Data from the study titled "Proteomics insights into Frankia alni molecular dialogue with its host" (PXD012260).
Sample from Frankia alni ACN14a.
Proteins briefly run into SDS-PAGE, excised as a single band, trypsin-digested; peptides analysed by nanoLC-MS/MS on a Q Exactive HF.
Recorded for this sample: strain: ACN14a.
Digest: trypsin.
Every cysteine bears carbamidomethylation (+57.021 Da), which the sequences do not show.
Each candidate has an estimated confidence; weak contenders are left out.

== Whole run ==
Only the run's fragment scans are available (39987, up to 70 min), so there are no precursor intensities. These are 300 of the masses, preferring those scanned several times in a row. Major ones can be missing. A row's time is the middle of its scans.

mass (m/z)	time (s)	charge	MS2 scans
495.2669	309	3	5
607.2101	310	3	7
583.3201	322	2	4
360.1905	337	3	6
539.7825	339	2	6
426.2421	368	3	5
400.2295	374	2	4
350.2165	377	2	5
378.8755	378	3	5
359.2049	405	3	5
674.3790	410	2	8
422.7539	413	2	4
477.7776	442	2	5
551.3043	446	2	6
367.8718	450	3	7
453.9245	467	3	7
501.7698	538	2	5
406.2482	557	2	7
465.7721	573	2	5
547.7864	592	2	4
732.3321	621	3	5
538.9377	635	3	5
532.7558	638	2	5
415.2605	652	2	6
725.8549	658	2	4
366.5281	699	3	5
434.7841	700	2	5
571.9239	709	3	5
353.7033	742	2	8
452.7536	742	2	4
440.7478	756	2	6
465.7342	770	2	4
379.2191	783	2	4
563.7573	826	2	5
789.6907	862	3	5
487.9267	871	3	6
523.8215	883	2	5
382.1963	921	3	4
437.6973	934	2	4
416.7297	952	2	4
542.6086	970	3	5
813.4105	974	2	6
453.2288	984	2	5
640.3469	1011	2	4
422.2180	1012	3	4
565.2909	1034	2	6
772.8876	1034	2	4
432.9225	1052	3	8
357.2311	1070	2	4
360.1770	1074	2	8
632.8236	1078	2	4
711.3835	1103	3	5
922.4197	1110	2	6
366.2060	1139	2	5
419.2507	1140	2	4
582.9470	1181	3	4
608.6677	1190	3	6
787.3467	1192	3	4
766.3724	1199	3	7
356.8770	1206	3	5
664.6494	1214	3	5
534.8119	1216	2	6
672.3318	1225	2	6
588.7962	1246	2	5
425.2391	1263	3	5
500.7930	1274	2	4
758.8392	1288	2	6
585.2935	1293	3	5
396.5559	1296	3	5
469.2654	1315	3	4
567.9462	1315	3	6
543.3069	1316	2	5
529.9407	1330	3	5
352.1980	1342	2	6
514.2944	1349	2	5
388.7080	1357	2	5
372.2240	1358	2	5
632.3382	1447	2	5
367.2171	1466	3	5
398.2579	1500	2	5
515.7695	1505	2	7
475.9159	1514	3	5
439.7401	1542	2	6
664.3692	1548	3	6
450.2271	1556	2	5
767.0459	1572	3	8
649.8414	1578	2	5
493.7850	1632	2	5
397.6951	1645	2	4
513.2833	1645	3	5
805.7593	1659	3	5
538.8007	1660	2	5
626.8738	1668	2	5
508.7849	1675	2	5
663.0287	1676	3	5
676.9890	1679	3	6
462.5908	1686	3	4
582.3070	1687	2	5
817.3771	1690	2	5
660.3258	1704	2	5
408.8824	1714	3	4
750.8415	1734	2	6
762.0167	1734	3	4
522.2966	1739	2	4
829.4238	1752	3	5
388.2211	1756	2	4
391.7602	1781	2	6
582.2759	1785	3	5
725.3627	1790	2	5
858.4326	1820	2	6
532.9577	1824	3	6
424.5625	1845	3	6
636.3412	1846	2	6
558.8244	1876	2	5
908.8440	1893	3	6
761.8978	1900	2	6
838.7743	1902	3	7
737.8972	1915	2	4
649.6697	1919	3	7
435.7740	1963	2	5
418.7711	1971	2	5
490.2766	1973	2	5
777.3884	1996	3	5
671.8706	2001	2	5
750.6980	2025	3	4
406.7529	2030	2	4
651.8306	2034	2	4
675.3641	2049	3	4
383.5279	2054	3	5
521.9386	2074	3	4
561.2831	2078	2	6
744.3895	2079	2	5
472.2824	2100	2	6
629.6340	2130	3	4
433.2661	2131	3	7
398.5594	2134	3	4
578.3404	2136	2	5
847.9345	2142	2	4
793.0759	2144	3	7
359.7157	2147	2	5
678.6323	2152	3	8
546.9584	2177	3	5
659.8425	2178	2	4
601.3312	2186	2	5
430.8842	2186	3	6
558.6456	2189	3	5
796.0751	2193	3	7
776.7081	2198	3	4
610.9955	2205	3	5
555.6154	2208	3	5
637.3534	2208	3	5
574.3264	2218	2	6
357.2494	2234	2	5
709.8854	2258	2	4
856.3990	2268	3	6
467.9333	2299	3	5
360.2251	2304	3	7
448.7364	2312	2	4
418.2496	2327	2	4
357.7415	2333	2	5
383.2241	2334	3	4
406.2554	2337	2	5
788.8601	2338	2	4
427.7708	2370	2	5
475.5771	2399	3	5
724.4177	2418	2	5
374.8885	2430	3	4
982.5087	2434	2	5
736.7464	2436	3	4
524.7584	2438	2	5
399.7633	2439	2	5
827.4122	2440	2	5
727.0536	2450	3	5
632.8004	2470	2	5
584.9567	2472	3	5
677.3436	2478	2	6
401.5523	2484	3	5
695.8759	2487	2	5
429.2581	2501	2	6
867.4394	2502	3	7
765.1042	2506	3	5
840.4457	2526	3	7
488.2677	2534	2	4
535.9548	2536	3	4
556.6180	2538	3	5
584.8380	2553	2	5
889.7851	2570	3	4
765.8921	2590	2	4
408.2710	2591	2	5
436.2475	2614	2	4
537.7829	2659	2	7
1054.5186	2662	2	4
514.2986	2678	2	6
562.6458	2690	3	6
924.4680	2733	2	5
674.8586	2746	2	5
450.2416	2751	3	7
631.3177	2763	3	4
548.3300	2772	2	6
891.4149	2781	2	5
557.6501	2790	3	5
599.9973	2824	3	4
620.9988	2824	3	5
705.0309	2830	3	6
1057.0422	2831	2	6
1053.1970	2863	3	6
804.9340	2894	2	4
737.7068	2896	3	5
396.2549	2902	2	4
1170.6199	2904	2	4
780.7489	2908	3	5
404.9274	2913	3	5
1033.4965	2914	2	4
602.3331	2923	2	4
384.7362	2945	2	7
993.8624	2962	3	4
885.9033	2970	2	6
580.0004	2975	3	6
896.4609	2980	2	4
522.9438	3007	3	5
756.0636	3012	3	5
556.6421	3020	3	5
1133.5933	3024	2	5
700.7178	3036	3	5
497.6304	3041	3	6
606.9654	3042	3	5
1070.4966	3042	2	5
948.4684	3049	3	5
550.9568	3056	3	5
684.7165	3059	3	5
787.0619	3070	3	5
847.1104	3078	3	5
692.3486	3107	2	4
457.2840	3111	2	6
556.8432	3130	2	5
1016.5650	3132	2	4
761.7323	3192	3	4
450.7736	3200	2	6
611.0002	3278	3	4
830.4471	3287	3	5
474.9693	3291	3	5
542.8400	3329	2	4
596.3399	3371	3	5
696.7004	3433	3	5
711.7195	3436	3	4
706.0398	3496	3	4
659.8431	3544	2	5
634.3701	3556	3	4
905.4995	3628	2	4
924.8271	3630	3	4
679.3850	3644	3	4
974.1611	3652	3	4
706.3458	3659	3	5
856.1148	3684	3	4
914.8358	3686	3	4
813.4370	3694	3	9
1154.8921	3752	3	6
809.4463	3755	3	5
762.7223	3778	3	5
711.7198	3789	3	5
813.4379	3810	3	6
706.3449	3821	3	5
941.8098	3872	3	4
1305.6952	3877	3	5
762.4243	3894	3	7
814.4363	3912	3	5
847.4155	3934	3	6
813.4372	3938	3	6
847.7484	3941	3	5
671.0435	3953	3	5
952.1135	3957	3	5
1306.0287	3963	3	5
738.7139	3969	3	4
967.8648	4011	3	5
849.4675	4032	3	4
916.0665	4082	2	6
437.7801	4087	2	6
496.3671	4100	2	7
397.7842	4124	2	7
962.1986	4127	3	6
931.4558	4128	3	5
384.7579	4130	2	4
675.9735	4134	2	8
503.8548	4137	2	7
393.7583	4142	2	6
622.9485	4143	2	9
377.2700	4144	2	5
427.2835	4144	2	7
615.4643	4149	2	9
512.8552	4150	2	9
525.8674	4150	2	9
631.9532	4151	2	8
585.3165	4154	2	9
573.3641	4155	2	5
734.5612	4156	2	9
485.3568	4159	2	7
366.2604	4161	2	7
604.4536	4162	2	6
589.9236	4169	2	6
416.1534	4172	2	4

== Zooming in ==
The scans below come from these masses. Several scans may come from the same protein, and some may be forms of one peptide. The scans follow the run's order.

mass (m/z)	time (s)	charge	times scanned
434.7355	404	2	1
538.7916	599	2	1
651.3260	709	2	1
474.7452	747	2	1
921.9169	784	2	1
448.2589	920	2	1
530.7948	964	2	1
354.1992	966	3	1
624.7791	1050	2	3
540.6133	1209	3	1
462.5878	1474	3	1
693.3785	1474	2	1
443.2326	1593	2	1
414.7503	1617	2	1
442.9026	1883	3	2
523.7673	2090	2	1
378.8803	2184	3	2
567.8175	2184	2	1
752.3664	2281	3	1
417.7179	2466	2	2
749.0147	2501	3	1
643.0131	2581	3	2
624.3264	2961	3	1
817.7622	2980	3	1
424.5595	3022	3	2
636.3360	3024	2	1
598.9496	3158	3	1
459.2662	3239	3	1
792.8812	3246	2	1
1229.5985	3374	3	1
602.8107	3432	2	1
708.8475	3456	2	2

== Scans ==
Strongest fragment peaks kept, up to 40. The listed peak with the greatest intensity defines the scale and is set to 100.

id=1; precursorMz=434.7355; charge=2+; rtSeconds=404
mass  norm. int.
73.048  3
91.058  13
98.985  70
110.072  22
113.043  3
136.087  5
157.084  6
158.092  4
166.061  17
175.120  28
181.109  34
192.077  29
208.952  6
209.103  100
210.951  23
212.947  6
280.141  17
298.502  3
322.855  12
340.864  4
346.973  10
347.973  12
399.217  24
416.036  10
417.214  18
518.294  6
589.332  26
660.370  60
Assignments:
175.120  y_1+
518.294  y_4+
589.332  y_5+
660.370  y_6+
399.217  y_7++
209.103  b_2+
280.141  b_3+
158.092  y_1-NH3+
181.109  a_2+
110.072  imm H
ID: AHAATIER
Reliability: near certain
From: Ferredoxin--NADP reductase (FRAAL1022, Q0RRX8)

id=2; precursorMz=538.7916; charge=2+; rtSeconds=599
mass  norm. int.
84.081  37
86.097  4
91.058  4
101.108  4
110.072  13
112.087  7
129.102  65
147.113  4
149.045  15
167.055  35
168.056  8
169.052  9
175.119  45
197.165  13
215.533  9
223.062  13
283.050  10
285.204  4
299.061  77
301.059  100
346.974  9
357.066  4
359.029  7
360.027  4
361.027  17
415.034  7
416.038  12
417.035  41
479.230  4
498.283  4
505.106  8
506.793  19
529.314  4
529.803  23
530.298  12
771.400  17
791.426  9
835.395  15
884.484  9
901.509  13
Assignments:
147.113  y_1+
479.230  y_4+
835.395  y_7+
129.102  y_1-H2O+
771.400  y_7-CH4SO+
884.484  y_8-CH4SO+
101.108  a_1+
506.793  p-CH4SO++
84.081  imm K-NH3
86.097  imm L/I
ID: KILQDNAM[+15.9949]K
Reliability: very likely
From: Amidohydrolase-related domain-containing protein (FRAAL3096, Q0RL65)

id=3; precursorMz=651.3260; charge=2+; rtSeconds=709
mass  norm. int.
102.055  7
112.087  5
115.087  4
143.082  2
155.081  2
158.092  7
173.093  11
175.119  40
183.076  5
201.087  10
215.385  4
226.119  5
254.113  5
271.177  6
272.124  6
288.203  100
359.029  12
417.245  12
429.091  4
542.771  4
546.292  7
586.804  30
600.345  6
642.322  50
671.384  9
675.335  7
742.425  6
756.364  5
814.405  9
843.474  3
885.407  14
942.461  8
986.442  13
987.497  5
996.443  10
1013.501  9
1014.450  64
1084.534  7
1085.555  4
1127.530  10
Assignments:
175.119  y_1+
288.203  y_2+
417.245  y_3+
546.292  y_4+
675.335  y_5+
586.804  y_10++
201.087  b_2+
272.124  b_3+
756.364  b_7+
885.407  b_8+
1014.450  b_9+
1127.530  b_10+
158.092  y_1-NH3+
271.177  y_2-NH3+
814.405  y_6-NH3+
942.461  y_7-NH3+
1013.501  y_8-NH3+
1084.534  y_9-NH3+
542.771  y_9-NH3++
183.076  b_2-H2O+
254.113  b_3-H2O+
996.443  b_9-H2O+
102.055  a_1+
173.093  a_2+
642.322  p-H2O++
115.087  int AA-CO
143.082  int AA
112.087  imm R-NH3
ID: EAAAQREEEIR
Reliability: near certain
From: Secreted protein (FRAAL5253, Q0RF64)

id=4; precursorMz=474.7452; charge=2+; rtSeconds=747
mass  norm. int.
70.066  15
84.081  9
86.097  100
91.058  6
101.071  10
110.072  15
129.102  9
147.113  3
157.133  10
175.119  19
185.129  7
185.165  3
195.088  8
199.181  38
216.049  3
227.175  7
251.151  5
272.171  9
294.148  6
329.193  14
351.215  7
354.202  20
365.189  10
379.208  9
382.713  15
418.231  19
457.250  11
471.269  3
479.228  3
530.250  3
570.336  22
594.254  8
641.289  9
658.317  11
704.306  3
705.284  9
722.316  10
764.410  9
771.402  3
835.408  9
Assignments:
147.113  y_1+
294.148  y_2+
365.189  y_3+
479.228  y_4+
594.254  y_5+
722.316  y_6+
227.175  b_2+
129.102  y_1-H2O+
658.317  y_6-CH4SO+
704.306  y_6-H2O+
705.284  y_6-NH3+
771.402  y_7-CH4SO+
199.181  a_2+
84.081  imm K-NH3
86.097  imm L/I
101.071  imm Q
ID: ILQDNAM[+15.9949]K
Reliability: near certain
From: Amidohydrolase-related domain-containing protein (FRAAL3096, Q0RL65)
Looks chimeric with: IAGHLQPGR, charge 2, m/z 474.77; its peaks: y_1+ 175.119, b_2+ 185.129, y_3+ 329.193, b_4+ 379.208, y_4+ 457.250, y_5+ 570.336, y_7+ 764.410

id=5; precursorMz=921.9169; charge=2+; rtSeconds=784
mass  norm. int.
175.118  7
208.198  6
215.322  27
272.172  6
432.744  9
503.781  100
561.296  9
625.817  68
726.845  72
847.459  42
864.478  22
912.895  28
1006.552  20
Assignments:
175.118  y_1+
272.172  y_2+
864.478  y_9+
432.744  y_9++
1006.552  y_11+
503.781  y_11++
561.296  y_12++
625.817  y_13++
726.845  y_15++
847.459  y_9-NH3+
ID: STSDSDEDAAPAGGGPRPR
Reliability: very likely
From: UDP-glucose 6-dehydrogenase (udgA, Q0RDT9)

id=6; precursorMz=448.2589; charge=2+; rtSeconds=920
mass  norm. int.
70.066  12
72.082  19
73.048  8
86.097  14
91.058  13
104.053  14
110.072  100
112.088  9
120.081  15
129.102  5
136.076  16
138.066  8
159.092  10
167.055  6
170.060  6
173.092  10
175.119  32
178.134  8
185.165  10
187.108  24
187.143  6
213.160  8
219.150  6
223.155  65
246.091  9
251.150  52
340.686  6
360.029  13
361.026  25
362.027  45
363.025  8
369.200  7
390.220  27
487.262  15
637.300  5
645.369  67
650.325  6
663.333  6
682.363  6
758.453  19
Assignments:
175.119  y_1+
645.369  y_6+
758.453  y_7+
251.150  b_2+
223.155  a_2+
72.082  imm V
86.097  imm L/I
110.072  imm H
112.088  imm R-NH3
ID: HLGVTNVR
Reliability: very likely
From: Lipid/polyisoprenoid-binding YceI-like domain-containing protein (FRAAL3574, Q0RJU3)

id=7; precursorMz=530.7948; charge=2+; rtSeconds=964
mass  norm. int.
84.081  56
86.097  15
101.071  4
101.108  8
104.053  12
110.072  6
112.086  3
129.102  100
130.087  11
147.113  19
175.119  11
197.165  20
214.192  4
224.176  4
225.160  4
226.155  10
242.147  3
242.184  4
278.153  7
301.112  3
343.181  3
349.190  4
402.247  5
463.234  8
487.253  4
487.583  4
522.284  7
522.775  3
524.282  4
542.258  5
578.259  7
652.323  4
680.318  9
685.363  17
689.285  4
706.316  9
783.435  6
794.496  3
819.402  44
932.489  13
Relative to scan 2, this peptide measures about 15.99 Da lighter. Shared peaks include that scan's y_1+. Shifted by that mass: scan 2's y_4+ to 463.234, y_7+ to 819.402.
Assignments:
147.113  y_1+
278.153  y_2+
349.190  y_3+
463.234  y_4+
578.259  y_5+
706.316  y_6+
819.402  y_7+
932.489  y_8+
242.184  b_2+
783.435  b_7+
129.102  y_1-H2O+
130.087  y_1-NH3+
689.285  y_6-NH3+
224.176  b_2-H2O+
225.160  b_2-NH3+
101.108  a_1+
214.192  a_2+
522.284  p-NH3++
301.112  int DNA
84.081  imm K-NH3
86.097  imm L/I
101.071  imm Q
104.053  imm M
ID: KILQDNAMK
Reliability: near certain
From: Amidohydrolase-related domain-containing protein (FRAAL3096, Q0RL65)

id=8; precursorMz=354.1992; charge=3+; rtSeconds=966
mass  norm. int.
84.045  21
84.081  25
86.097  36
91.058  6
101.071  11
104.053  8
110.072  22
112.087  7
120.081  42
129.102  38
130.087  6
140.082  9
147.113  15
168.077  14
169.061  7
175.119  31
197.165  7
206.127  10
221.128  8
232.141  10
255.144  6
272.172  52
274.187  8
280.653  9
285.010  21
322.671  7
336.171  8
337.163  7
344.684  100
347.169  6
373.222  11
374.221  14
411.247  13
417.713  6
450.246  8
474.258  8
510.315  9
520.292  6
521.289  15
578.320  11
Assignments: -
ID: unidentified

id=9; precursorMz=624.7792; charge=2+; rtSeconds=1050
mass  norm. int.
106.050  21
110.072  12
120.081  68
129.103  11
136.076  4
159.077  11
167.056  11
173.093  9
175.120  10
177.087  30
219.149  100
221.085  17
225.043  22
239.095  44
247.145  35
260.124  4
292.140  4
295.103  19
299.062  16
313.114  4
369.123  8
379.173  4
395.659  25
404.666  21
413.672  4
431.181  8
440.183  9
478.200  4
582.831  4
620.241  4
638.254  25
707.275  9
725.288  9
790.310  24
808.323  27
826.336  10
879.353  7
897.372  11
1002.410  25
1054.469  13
Assignments:
106.050  y_1+
177.087  y_2+
1002.410  y_11+
247.145  b_2+
159.077  y_2-H2O+
260.124  y_3-H2O+
1054.469  b_11-H2O+
219.149  a_2+
173.093  int TA
292.140  int PGH
379.173  int PGHS
110.072  imm H
120.081  imm F
ID: VFPGHSSGDSTAS
Reliability: toss-up
From: Ferredoxin--NADP reductase (FRAAL1022, Q0RRX8), if the peptide is right

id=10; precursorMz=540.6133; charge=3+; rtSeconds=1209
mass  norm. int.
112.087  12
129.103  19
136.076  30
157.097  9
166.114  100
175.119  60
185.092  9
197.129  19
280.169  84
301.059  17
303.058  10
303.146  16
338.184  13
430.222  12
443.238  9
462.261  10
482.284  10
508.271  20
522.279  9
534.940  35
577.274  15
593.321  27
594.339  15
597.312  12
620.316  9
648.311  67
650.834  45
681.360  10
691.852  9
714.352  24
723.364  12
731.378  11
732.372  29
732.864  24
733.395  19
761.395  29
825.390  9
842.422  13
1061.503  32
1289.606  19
Assignments:
175.119  y_1+
166.114  y_2++
280.169  y_4++
731.378  y_6+
430.222  y_7++
522.279  y_9++
593.321  y_11++
650.834  y_12++
577.274  b_5+
648.311  b_6+
761.395  b_7+
1061.503  b_10+
1289.606  b_12+
723.364  b_13++
443.238  y_3-NH3+
714.352  y_6-NH3+
303.146  b_2-NH3+
620.316  a_6+
733.395  a_7+
534.940  p-NH3+++
112.087  imm R-NH3
136.076  imm Y
ID: YRDAAALQGDVERR
Reliability: near certain
From: Uncharacterized protein (FRAAL1215, Q0RRE3)

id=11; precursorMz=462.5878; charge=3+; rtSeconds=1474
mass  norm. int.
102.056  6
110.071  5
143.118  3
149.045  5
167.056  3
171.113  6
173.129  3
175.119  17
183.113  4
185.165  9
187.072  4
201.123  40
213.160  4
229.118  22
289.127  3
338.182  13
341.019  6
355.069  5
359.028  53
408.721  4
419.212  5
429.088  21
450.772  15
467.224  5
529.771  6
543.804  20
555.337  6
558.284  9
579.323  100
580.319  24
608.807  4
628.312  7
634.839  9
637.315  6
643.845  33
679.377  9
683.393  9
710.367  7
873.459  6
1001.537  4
Assignments:
175.119  y_1+
450.772  y_8++
543.804  y_10++
579.323  y_11++
643.845  y_12++
229.118  b_2+
555.337  y_5-NH3+
683.393  y_6-NH3+
634.839  y_12-H2O++
201.123  a_2+
187.072  int GE
102.056  imm E
ID: VEAGETVQGALRR
Reliability: very likely
From: Nudix hydrolase domain-containing protein (FRAAL6310, Q0RC94)

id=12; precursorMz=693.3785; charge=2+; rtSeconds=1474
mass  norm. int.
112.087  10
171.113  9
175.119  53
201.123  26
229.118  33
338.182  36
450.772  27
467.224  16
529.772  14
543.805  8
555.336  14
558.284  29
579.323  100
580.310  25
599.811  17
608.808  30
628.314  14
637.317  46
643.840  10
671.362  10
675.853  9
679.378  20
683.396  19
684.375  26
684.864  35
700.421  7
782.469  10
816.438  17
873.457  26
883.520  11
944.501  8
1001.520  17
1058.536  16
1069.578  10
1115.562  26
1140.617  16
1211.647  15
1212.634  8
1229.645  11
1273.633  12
The same neutral mass as scan 11, in a different charge state and at about the same time. The peaks in common include that scan's b_2+, y_1+, y_8++, y_10++, y_11++ and y_12++.
Assignments:
175.119  y_1+
700.421  y_6+
450.772  y_8++
543.805  y_10++
579.323  y_11++
643.840  y_12++
229.118  b_2+
1211.647  b_12+
555.336  y_5-NH3+
683.396  y_6-NH3+
782.469  y_7-NH3+
1069.578  y_10-NH3+
1140.617  y_11-NH3+
201.123  a_2+
684.375  p-H2O++
684.864  p-NH3++
112.087  imm R-NH3
ID: VEAGETVQGALRR
Reliability: near certain
From: Nudix hydrolase domain-containing protein (FRAAL6310, Q0RC94)
Looks chimeric with: IGTGGGAGHVIEYR, charge 2, m/z 693.86; its peaks: b_2+ 171.113, y_2+ 338.182, y_3+ 467.224, y_4+ 580.310, y_5+ 679.378, y_6+ 816.438, y_7+ 873.457, y_8+ 944.501, y_9+ 1001.520, y_10+ 1058.536, y_11+ 1115.562, y_13+ 1273.633

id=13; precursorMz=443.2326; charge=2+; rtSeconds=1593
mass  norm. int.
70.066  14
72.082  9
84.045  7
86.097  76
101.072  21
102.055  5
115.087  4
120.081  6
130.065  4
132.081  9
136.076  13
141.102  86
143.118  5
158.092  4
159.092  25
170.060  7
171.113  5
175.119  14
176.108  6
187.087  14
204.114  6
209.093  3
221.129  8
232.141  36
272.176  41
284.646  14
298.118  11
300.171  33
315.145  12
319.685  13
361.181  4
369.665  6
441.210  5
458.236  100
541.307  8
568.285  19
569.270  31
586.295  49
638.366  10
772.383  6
Assignments:
175.119  y_1+
232.141  y_2+
361.181  y_3+
458.236  y_4+
586.295  y_5+
300.171  b_2+
158.092  y_1-NH3+
441.210  y_4-NH3+
568.285  y_5-H2O+
569.270  y_5-NH3+
284.646  y_5-H2O++
272.176  a_2+
315.145  int WQ
70.066  imm P
84.045  imm E-H2O
86.097  imm L/I
101.072  imm Q
102.055  imm E
159.092  imm W
ID: IWQPEGR
Reliability: near certain
From: Amidohydrolase-related domain-containing protein (FRAAL3096, Q0RL65)

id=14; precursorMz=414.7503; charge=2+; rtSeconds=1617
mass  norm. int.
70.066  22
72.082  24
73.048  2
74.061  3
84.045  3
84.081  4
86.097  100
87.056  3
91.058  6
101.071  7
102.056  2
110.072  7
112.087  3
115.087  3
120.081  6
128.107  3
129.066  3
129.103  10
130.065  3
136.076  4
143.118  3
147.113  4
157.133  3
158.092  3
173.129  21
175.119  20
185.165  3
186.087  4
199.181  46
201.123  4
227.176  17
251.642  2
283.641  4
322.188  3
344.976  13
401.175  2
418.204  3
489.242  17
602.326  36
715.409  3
Assignments:
175.119  y_1+
418.204  y_3+
489.242  y_4+
602.326  y_5+
715.409  y_6+
227.176  b_2+
158.092  y_1-NH3+
401.175  y_3-NH3+
199.181  a_2+
186.087  int AN
84.045  imm E-H2O
86.097  imm L/I
87.056  imm N
102.056  imm E
112.087  imm R-NH3
ID: ILLANER
Reliability: near certain
From: Nudix hydrolase domain-containing protein (FRAAL6310, Q0RC94)

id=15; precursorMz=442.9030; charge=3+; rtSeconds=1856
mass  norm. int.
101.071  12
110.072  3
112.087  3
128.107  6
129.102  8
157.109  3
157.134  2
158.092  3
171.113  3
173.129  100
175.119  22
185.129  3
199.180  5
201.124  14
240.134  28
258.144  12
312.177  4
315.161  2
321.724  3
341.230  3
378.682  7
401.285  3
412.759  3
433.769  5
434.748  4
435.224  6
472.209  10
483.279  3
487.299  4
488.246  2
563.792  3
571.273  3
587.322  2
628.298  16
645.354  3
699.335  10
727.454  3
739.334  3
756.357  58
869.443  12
Assignments:
175.119  y_1+
312.177  y_2+
472.209  y_3+
571.273  y_4+
628.298  y_5+
699.335  y_6+
756.357  y_7+
378.682  y_7++
869.443  y_8+
435.224  y_8++
563.792  y_11++
201.124  b_2+
258.144  b_3+
157.109  y_1-H2O+
158.092  y_1-NH3+
739.334  y_7-NH3+
240.134  b_3-H2O+
173.129  a_2+
171.113  int IG
110.072  imm H
112.087  imm R-NH3
ID: TVGSLIGAGVCHR
Reliability: near certain
From: Amidohydrolase-related domain-containing protein (FRAAL3096, Q0RL65)

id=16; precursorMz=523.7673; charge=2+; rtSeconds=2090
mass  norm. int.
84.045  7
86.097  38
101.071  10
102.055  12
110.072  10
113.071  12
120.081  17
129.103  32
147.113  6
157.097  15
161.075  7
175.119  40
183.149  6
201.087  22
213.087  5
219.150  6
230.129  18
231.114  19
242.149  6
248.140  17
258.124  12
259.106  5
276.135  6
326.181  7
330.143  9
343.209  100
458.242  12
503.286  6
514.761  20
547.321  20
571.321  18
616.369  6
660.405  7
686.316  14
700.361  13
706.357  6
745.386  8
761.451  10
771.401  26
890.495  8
Assignments:
175.119  y_1+
343.209  y_3+
571.321  y_5+
700.361  y_6+
771.401  y_7+
276.135  b_2+
326.181  y_3-NH3+
258.124  b_2-H2O+
259.106  b_2-NH3+
330.143  b_3-NH3+
686.316  b_6-H2O+
101.071  a_1+
248.140  a_2+
514.761  p-H2O++
201.087  int AE
213.087  int DP
84.045  imm E-H2O
86.097  imm L/I
102.055  imm E
120.081  imm F
ID: QFAELDPAR
Reliability: near certain
From: UDP-glucose 6-dehydrogenase (udgA, Q0RDT9)

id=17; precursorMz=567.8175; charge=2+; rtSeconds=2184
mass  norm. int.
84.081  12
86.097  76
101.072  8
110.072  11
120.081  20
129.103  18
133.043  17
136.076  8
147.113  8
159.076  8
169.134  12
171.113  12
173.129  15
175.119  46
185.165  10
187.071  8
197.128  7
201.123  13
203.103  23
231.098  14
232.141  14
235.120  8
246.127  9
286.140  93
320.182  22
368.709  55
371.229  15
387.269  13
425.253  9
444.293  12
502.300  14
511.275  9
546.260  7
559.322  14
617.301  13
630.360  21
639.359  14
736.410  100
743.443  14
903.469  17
Assignments:
175.119  y_1+
387.269  y_3+
502.300  y_4+
639.359  y_5+
320.182  y_5++
736.410  y_6+
368.709  y_6++
425.253  y_7++
511.275  y_9++
171.113  b_2+
286.140  b_3+
235.120  int PH
86.097  imm L/I
110.072  imm H
ID: LGDLPHDVLR
Reliability: near certain
From: Amidohydrolase-related domain-containing protein (FRAAL3096, Q0RL65)
Looks chimeric with: TECLADVVAR, charge 2, m/z 567.28; its peaks: b_2+ 231.098, y_4+ 444.293, y_5+ 559.322, y_6+ 630.360, y_7+ 743.443, y_8+ 903.469

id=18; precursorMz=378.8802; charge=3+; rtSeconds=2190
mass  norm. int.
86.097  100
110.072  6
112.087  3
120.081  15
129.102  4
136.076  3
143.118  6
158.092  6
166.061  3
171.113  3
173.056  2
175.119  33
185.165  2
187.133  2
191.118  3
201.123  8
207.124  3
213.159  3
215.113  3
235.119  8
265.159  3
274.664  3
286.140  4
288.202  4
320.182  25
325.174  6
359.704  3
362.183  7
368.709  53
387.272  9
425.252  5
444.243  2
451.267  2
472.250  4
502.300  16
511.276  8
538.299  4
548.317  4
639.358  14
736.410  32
Same neutral mass as scan 17, at another charge and at about the same time. The peaks in common include that scan's y_3+, y_4+, y_5+, y_5++, y_6+, y_6++, y_7++ and y_9++.
Assignments:
175.119  y_1+
288.202  y_2+
387.272  y_3+
502.300  y_4+
639.358  y_5+
320.182  y_5++
736.410  y_6+
368.709  y_6++
425.252  y_7++
511.276  y_9++
171.113  b_2+
286.140  b_3+
158.092  y_1-NH3+
359.704  y_6-H2O++
143.118  a_2+
173.056  int GD
185.165  int VL-CO
207.124  int PH-CO
213.159  int VL
235.119  int PH
86.097  imm L/I
110.072  imm H
112.087  imm R-NH3
ID: LGDLPHDVLR
Reliability: near certain
From: Amidohydrolase-related domain-containing protein (FRAAL3096, Q0RL65)

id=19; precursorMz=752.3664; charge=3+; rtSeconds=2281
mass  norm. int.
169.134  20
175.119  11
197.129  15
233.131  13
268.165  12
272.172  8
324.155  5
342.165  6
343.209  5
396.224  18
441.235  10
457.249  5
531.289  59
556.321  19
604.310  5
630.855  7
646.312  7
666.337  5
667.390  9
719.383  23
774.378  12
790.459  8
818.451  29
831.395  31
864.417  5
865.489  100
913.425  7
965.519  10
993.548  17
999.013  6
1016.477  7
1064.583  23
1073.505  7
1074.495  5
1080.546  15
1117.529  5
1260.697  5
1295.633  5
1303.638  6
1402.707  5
Assignments:
175.119  y_1+
531.289  y_5+
646.312  y_6+
774.378  y_8+
831.395  y_9+
1016.477  y_11+
1073.505  y_12+
457.249  b_4+
556.321  b_5+
719.383  b_6+
818.451  b_7+
965.519  b_8+
1080.546  b_9+
1295.633  b_12+
790.459  a_7+
ID: RSNVVYVFDTGGQGGADPTTGR as its M+1 isotope
Reliability: near certain
From: YNCE-like beta-propeller domain-containing protein (FRAAL4178, Q0RI51)

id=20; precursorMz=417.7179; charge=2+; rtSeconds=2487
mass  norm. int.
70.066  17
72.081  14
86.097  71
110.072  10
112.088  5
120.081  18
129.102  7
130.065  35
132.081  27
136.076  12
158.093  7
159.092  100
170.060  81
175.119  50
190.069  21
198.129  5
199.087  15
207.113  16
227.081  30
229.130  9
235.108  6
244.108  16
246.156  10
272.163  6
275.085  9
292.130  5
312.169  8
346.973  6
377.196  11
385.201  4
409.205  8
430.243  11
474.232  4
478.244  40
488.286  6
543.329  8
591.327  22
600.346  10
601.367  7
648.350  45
Assignments:
175.119  y_1+
246.156  y_2+
377.196  y_3+
478.244  y_4+
591.327  y_5+
648.350  y_6+
244.108  b_2+
158.093  y_1-NH3+
229.130  y_2-NH3+
409.205  p-NH3++
86.097  imm L/I
112.088  imm R-NH3
159.092  imm W
ID: WGLTMAR
Reliability: near certain
From: Ferredoxin--NADP reductase (FRAAL1022, Q0RRX8)

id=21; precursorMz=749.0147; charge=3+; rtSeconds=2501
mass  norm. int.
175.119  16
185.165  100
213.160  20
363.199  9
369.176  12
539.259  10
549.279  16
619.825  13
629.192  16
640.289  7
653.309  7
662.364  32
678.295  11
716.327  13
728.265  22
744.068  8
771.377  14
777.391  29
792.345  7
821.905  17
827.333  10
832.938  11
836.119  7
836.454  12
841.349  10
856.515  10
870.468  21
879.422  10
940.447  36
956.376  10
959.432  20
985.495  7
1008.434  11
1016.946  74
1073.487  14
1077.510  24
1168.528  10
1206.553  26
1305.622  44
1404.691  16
Assignments:
175.119  y_1+
363.199  y_3+
549.279  y_4+
662.364  y_5+
777.391  y_6+
940.447  y_7+
1077.510  y_8+
539.259  y_8++
1206.553  y_9+
1305.622  y_10+
1404.691  y_11+
771.377  y_12++
821.905  y_13++
879.422  y_14++
959.432  y_15++
1016.946  y_16++
678.295  y_16+++
1073.487  y_17++
213.160  b_2+
841.349  b_7+
1168.528  b_10+
792.345  b_13++
1008.434  y_16-NH3++
185.165  a_2+
ID: VIDCDTHVVEHYDLWTSR
Reliability: near certain
From: Amidohydrolase-related domain-containing protein (FRAAL3096, Q0RL65)

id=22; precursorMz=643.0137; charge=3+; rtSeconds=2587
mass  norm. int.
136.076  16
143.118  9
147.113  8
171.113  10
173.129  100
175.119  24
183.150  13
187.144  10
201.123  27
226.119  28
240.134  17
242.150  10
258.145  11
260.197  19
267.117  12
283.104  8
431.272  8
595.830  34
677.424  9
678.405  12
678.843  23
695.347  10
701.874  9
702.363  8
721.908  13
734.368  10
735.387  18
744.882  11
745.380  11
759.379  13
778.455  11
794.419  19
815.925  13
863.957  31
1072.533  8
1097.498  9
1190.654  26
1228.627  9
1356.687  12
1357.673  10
Relative to scan 15, this peptide measures about 600.33 Da heavier. Recurring here: that scan's b_2+ and b_3+. Shifted by that mass, divided by the ion's charge: that scan's y_3+ to 1072.533 (y_8+ here), y_5+ to 1228.627 (y_10+ here), y_7+ to 1356.687 (y_12+ here), y_7++ to 678.843 (y_12++ here), y_8++ to 735.387 (y_13++ here).
Assignments:
147.113  y_1+
260.197  y_2+
1072.533  y_8+
1228.627  y_10+
1356.687  y_12+
678.843  y_12++
735.387  y_13++
863.957  y_16++
201.123  b_2+
258.145  b_3+
240.134  b_3-H2O+
173.129  a_2+
143.118  int IG-CO
171.113  int IG
242.150  int IGA
ID: TVGSLIGAGVCHRFPDLK
Reliability: very likely
From: Amidohydrolase-related domain-containing protein (FRAAL3096, Q0RL65)

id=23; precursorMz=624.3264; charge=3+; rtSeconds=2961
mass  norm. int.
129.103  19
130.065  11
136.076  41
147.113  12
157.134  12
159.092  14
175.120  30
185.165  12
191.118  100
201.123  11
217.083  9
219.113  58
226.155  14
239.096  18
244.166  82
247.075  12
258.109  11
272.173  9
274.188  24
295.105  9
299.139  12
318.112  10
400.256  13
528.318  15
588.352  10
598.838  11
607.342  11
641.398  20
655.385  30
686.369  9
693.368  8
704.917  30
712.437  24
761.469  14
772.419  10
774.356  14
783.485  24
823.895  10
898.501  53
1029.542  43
Assignments: -
ID: unidentified

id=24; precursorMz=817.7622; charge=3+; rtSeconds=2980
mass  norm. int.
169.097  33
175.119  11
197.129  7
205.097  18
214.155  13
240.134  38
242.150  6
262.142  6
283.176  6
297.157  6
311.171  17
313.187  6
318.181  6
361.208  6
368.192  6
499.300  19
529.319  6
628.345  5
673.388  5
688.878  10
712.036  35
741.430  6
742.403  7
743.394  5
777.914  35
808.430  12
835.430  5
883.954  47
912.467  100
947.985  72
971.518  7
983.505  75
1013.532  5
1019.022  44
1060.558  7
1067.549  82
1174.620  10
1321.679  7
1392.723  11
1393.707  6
Assignments:
175.119  y_1+
499.300  y_5+
741.430  y_7+
971.518  y_9+
742.403  y_14++
777.914  y_15++
835.430  y_16++
883.954  y_17++
947.985  y_19++
983.505  y_20++
1019.022  y_21++
1067.549  y_22++
712.036  y_22+++
205.097  b_2+
318.181  b_3+
628.345  b_7+
912.467  b_19++
169.097  int PA
197.129  int PV
240.134  int PAA
242.150  int AAV
297.157  int AAGP
311.171  int PAAA
313.187  int AAAV
368.192  int PAAAG
ID: FGLPAAAGPDAAAVRDTEIEAPVGR
Reliability: near certain
From: UDP-glucose 6-dehydrogenase (udgA, Q0RDT9)

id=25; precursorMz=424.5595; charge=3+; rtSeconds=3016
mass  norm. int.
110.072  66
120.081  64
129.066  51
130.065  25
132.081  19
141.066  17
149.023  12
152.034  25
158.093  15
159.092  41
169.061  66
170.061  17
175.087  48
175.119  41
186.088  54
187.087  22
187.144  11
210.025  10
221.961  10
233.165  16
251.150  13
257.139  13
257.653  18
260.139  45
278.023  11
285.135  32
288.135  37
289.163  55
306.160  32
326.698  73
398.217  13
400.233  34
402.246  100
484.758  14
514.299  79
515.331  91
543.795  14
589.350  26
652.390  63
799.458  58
Assignments:
175.119  y_1+
289.163  y_3+
402.246  y_4+
515.331  y_5+
652.390  y_6+
326.698  y_6++
799.458  y_7+
400.233  y_7++
543.795  y_9++
186.088  b_2+
484.758  y_8-NH3++
169.061  b_2-NH3+
158.093  a_2+
251.150  int HL
257.139  int FH-CO
260.139  int TW-CO
285.135  int FH
288.135  int TW
398.217  int FHL
110.072  imm H
120.081  imm F
159.092  imm W
ID: GQTWFHLLGGR
Reliability: near certain
From: Nudix hydrolase domain-containing protein (FRAAL6310, Q0RC94)

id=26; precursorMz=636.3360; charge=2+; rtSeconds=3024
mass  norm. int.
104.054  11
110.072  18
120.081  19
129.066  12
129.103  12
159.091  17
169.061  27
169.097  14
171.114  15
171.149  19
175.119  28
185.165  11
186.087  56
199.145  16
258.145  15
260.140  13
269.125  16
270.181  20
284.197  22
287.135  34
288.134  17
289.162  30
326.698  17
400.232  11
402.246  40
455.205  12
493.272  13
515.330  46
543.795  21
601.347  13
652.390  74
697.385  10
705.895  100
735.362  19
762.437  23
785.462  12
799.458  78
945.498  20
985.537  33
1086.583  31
Same neutral mass as scan 25, at another charge and at about the same time. Shared peaks include scan 25's y_3+, y_4+, y_5+, y_6+, y_6++, y_7+, y_7++ and y_9++.
Assignments:
175.119  y_1+
289.162  y_3+
402.246  y_4+
515.330  y_5+
652.390  y_6+
326.698  y_6++
799.458  y_7+
400.232  y_7++
985.537  y_8+
493.272  y_8++
1086.583  y_9+
543.795  y_9++
186.087  b_2+
287.135  b_3+
169.061  b_2-NH3+
269.125  b_3-H2O+
455.205  b_4-H2O+
171.114  int LG
260.140  int TW-CO
284.197  int LLG
288.134  int TW
110.072  imm H
120.081  imm F
159.091  imm W
ID: GQTWFHLLGGR
Reliability: near certain
From: Nudix hydrolase domain-containing protein (FRAAL6310, Q0RC94)

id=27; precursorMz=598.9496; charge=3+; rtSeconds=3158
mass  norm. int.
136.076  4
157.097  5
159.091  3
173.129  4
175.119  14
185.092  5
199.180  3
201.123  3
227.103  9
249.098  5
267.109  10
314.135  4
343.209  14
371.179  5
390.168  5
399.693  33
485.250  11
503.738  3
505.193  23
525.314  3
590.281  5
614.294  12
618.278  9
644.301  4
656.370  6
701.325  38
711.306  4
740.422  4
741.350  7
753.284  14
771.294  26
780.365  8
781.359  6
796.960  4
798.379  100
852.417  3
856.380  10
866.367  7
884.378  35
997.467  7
Assignments:
175.119  y_1+
485.250  y_3+
614.294  y_4+
701.325  y_5+
798.379  y_6+
399.693  y_6++
267.109  b_2+
771.294  b_6+
884.378  b_7+
997.467  b_8+
780.365  y_6-H2O+
781.359  y_6-NH3+
249.098  b_2-H2O+
753.284  b_6-H2O+
866.367  b_7-H2O+
856.380  a_7+
157.097  int PS-CO
185.092  int PS
227.103  int PE
314.135  int PSE
390.168  int PEY
505.193  int PEYD
618.278  int PEYDL
136.076  imm Y
ID: EHPEYDLLPSEYFR
Reliability: near certain
From: Amidohydrolase-related domain-containing protein (FRAAL3096, Q0RL65)

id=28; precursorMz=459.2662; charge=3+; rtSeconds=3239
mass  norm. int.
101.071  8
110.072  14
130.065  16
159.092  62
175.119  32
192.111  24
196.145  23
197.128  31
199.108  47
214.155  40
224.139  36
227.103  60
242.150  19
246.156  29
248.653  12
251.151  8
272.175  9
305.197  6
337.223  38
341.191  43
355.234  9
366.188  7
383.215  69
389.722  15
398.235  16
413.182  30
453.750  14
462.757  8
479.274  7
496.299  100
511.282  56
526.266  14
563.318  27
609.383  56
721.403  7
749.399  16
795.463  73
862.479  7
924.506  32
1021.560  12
Assignments:
175.119  y_1+
246.156  y_2+
383.215  y_3+
192.111  y_3++
496.299  y_4+
248.653  y_4++
609.383  y_5+
305.197  y_5++
795.463  y_6+
398.235  y_6++
924.506  y_7+
462.757  y_7++
1021.560  y_8+
511.282  y_8++
341.191  y_8+++
242.150  b_2+
355.234  b_3+
366.188  y_3-NH3+
479.274  y_4-NH3+
389.722  y_6-NH3++
453.750  y_7-H2O++
224.139  b_2-H2O+
337.223  b_3-H2O+
563.318  b_5-H2O+
749.399  b_6-H2O+
862.479  b_7-H2O+
101.071  a_1+
214.155  a_2+
199.108  int PE-CO
227.103  int PE
251.151  int LH
413.182  int PEW
526.266  int IPEW
110.072  imm H
159.092  imm W
ID: QLIPEWLLHAR
Reliability: near certain
From: Nudix hydrolase domain-containing protein (FRAAL6310, Q0RC94)

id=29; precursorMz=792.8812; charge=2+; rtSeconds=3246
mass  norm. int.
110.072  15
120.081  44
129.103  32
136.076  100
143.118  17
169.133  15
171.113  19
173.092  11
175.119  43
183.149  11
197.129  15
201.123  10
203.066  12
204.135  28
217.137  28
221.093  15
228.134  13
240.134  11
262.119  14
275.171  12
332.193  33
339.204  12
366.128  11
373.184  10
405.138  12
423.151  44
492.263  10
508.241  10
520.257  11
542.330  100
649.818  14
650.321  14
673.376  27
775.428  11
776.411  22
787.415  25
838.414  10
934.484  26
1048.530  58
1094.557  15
Assignments:
204.135  y_2+
275.171  y_3+
332.193  y_4+
542.330  y_6+
673.376  y_7+
787.415  y_8+
934.484  y_9+
1048.530  y_10+
203.066  b_2+
366.128  b_3+
423.151  b_4+
129.103  y_1-H2O+
405.138  b_4-H2O+
143.118  int GI-CO
171.113  int GI
221.093  int YG
228.134  int IN
262.119  int NF
339.204  int PLGA
120.081  imm F
136.076  imm Y
ID: SDYGINFNMPLGAGK as its M+1 isotope
Reliability: near certain
From: Lipid/polyisoprenoid-binding YceI-like domain-containing protein (FRAAL3574, Q0RJU3)

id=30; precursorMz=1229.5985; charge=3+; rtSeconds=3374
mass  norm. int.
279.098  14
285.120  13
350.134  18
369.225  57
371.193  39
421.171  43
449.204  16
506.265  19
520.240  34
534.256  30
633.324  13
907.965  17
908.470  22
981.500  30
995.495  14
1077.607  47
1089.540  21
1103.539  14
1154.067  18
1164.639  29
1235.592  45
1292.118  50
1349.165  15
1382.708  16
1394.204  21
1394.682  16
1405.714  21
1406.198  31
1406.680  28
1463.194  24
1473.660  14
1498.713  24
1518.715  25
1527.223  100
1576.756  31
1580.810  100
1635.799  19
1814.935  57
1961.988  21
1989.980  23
Assignments:
369.225  y_3+
1077.607  y_11+
1164.639  y_12+
1382.708  y_14+
1580.810  y_16+
1814.935  y_18+
907.965  y_18++
1961.988  y_19+
981.500  y_19++
1089.540  y_21++
1154.067  y_22++
1235.592  y_23++
1292.118  y_24++
1463.194  y_27++
1498.713  y_28++
1527.223  y_29++
1576.756  y_30++
371.193  b_4+
534.256  b_5+
633.324  b_6+
1103.539  b_11+
1518.715  y_29-NH3++
279.098  int DY
908.470  y_18++ isotope
ID: AAIDYVGADNILYETDFPHPTSMSPGPVSSALPPR as its M+1 isotope
Reliability: near certain
From: Amidohydrolase-related domain-containing protein (FRAAL3096, Q0RL65)

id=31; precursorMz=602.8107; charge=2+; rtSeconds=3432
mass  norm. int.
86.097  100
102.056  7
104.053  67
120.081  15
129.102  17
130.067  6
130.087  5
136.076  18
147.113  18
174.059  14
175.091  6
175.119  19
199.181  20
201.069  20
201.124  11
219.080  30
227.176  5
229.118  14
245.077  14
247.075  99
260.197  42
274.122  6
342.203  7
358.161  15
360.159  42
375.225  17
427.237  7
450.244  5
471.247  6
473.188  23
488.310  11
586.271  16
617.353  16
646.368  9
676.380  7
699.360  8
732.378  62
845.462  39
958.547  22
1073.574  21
Assignments:
147.113  y_1+
260.197  y_2+
375.225  y_3+
488.310  y_4+
617.353  y_5+
732.378  y_6+
845.462  y_7+
958.547  y_8+
1073.574  y_9+
247.075  b_2+
360.159  b_3+
129.102  y_1-H2O+
130.087  y_1-NH3+
219.080  a_2+
199.181  int LI-CO
201.124  int DL-CO
227.176  int LI
229.118  int DL
245.077  int DE
342.203  int DLI
358.161  int IDE
471.247  int LIDE
473.188  int DELD
86.097  imm L/I
102.056  imm E
104.053  imm M
ID: MDLIDELDLK
Reliability: near certain
From: Amidohydrolase-related domain-containing protein (FRAAL3096, Q0RL65)

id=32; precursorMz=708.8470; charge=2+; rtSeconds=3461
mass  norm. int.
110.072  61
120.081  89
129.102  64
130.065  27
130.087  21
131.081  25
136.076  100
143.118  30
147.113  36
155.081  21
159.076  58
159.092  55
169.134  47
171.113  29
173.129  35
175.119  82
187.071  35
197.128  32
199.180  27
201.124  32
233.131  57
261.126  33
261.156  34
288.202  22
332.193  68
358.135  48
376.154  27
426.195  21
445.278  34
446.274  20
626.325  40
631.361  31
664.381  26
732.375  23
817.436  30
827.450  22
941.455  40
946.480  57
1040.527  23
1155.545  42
Assignments:
147.113  y_1+
261.156  y_3+
332.193  y_4+
445.278  y_5+
631.361  y_6+
817.436  y_7+
946.480  y_8+
187.071  b_2+
358.135  b_4+
129.102  y_1-H2O+
130.087  y_1-NH3+
159.076  a_2+
159.092  imm W
ID: DANGIEWWIAGGK
Reliability: near certain
From: Amidohydrolase-related domain-containing protein (FRAAL3096, Q0RL65)

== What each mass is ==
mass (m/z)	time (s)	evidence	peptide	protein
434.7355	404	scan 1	AHAATIER	FRAAL1022
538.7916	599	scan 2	KILQDNAM[+15.9949]K	Amidohydrolase-related domain-containing protein (Q0RL65)
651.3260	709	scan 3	EAAAQREEEIR	Secreted protein (Q0RF64)
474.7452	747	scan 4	ILQDNAM[+15.9949]K	Amidohydrolase-related domain-containing protein (Q0RL65)
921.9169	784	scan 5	STSDSDEDAAPAGGGPRPR	udgA
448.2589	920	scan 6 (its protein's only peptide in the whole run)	HLGVTNVR	Lipid/polyisoprenoid-binding YceI-like domain-containing protein (Q0RJU3) (rests on one peptide)
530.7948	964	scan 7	KILQDNAMK	Amidohydrolase-related domain-containing protein (Q0RL65)
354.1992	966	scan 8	unassigned	-
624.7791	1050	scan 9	VFPGHSSGDSTAS (only a guess)	FRAAL1022, if the peptide is right
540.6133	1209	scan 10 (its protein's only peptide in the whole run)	YRDAAALQGDVERR	Uncharacterized protein (Q0RRE3) (rests on one peptide)
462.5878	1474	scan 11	VEAGETVQGALRR	Nudix hydrolase domain-containing protein (Q0RC94)
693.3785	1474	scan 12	VEAGETVQGALRR	Nudix hydrolase domain-containing protein (Q0RC94)
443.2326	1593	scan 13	IWQPEGR	Amidohydrolase-related domain-containing protein (Q0RL65)
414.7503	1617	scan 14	ILLANER	Nudix hydrolase domain-containing protein (Q0RC94)
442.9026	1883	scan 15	TVGSLIGAGVCHR	Amidohydrolase-related domain-containing protein (Q0RL65)
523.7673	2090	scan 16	QFAELDPAR	udgA
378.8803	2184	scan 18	LGDLPHDVLR	Amidohydrolase-related domain-containing protein (Q0RL65)
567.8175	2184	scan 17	LGDLPHDVLR	Amidohydrolase-related domain-containing protein (Q0RL65)
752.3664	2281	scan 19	RSNVVYVFDTGGQGGADPTTGR as its M+1 isotope	YNCE-like beta-propeller domain-containing protein (Q0RI51)
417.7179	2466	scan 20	WGLTMAR	FRAAL1022
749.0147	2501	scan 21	VIDCDTHVVEHYDLWTSR	Amidohydrolase-related domain-containing protein (Q0RL65)
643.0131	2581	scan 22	TVGSLIGAGVCHRFPDLK	Amidohydrolase-related domain-containing protein (Q0RL65)
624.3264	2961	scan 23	unassigned	-
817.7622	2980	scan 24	FGLPAAAGPDAAAVRDTEIEAPVGR	udgA
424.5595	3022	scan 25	GQTWFHLLGGR	Nudix hydrolase domain-containing protein (Q0RC94)
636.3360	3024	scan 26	GQTWFHLLGGR	Nudix hydrolase domain-containing protein (Q0RC94)
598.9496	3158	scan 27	EHPEYDLLPSEYFR	Amidohydrolase-related domain-containing protein (Q0RL65)
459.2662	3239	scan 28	QLIPEWLLHAR	Nudix hydrolase domain-containing protein (Q0RC94)
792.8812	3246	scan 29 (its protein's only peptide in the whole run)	SDYGINFNMPLGAGK as its M+1 isotope	Lipid/polyisoprenoid-binding YceI-like domain-containing protein (Q0RJU3) (rests on one peptide)
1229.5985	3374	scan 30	AAIDYVGADNILYETDFPHPTSMSPGPVSSALPPR as its M+1 isotope	Amidohydrolase-related domain-containing protein (Q0RL65)
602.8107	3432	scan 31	MDLIDELDLK	Amidohydrolase-related domain-containing protein (Q0RL65)
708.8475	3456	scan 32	DANGIEWWIAGGK	Amidohydrolase-related domain-containing protein (Q0RL65)

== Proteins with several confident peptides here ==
- Scans 1 and 20: 2 peptides of Ferredoxin--NADP reductase (FRAAL1022, Q0RRX8). These scans cover residues 180-187 and 247-253 of its 321 residues. Scan 9 may belong here too.
- Scans 2, 4, 7, 13, 15, 17, 18, 21, 22, 27, 30, 31 and 32: 11 peptides of Amidohydrolase-related domain-containing protein (FRAAL3096, Q0RL65). These scans cover residues 1-28, 43-55, 86-92, 249-266, 296-309, 326-360 and 367-385 of its 390 residues.
- Scans 5, 16 and 24: 3 peptides of UDP-glucose 6-dehydrogenase (udgA, Q0RDT9). These scans cover residues 2-20, 423-431 and 481-505 of its 507 residues.
- Scans 6 and 29: 2 peptides of Lipid/polyisoprenoid-binding YceI-like domain-containing protein (FRAAL3574, Q0RJU3). These scans cover residues 33-40 and 155-169 of its 187 residues.
- Scans 11, 12, 14, 25, 26 and 28: 4 peptides of Nudix hydrolase domain-containing protein (FRAAL6310, Q0RC94). These scans cover residues 44-74 and 150-160 of its 169 residues.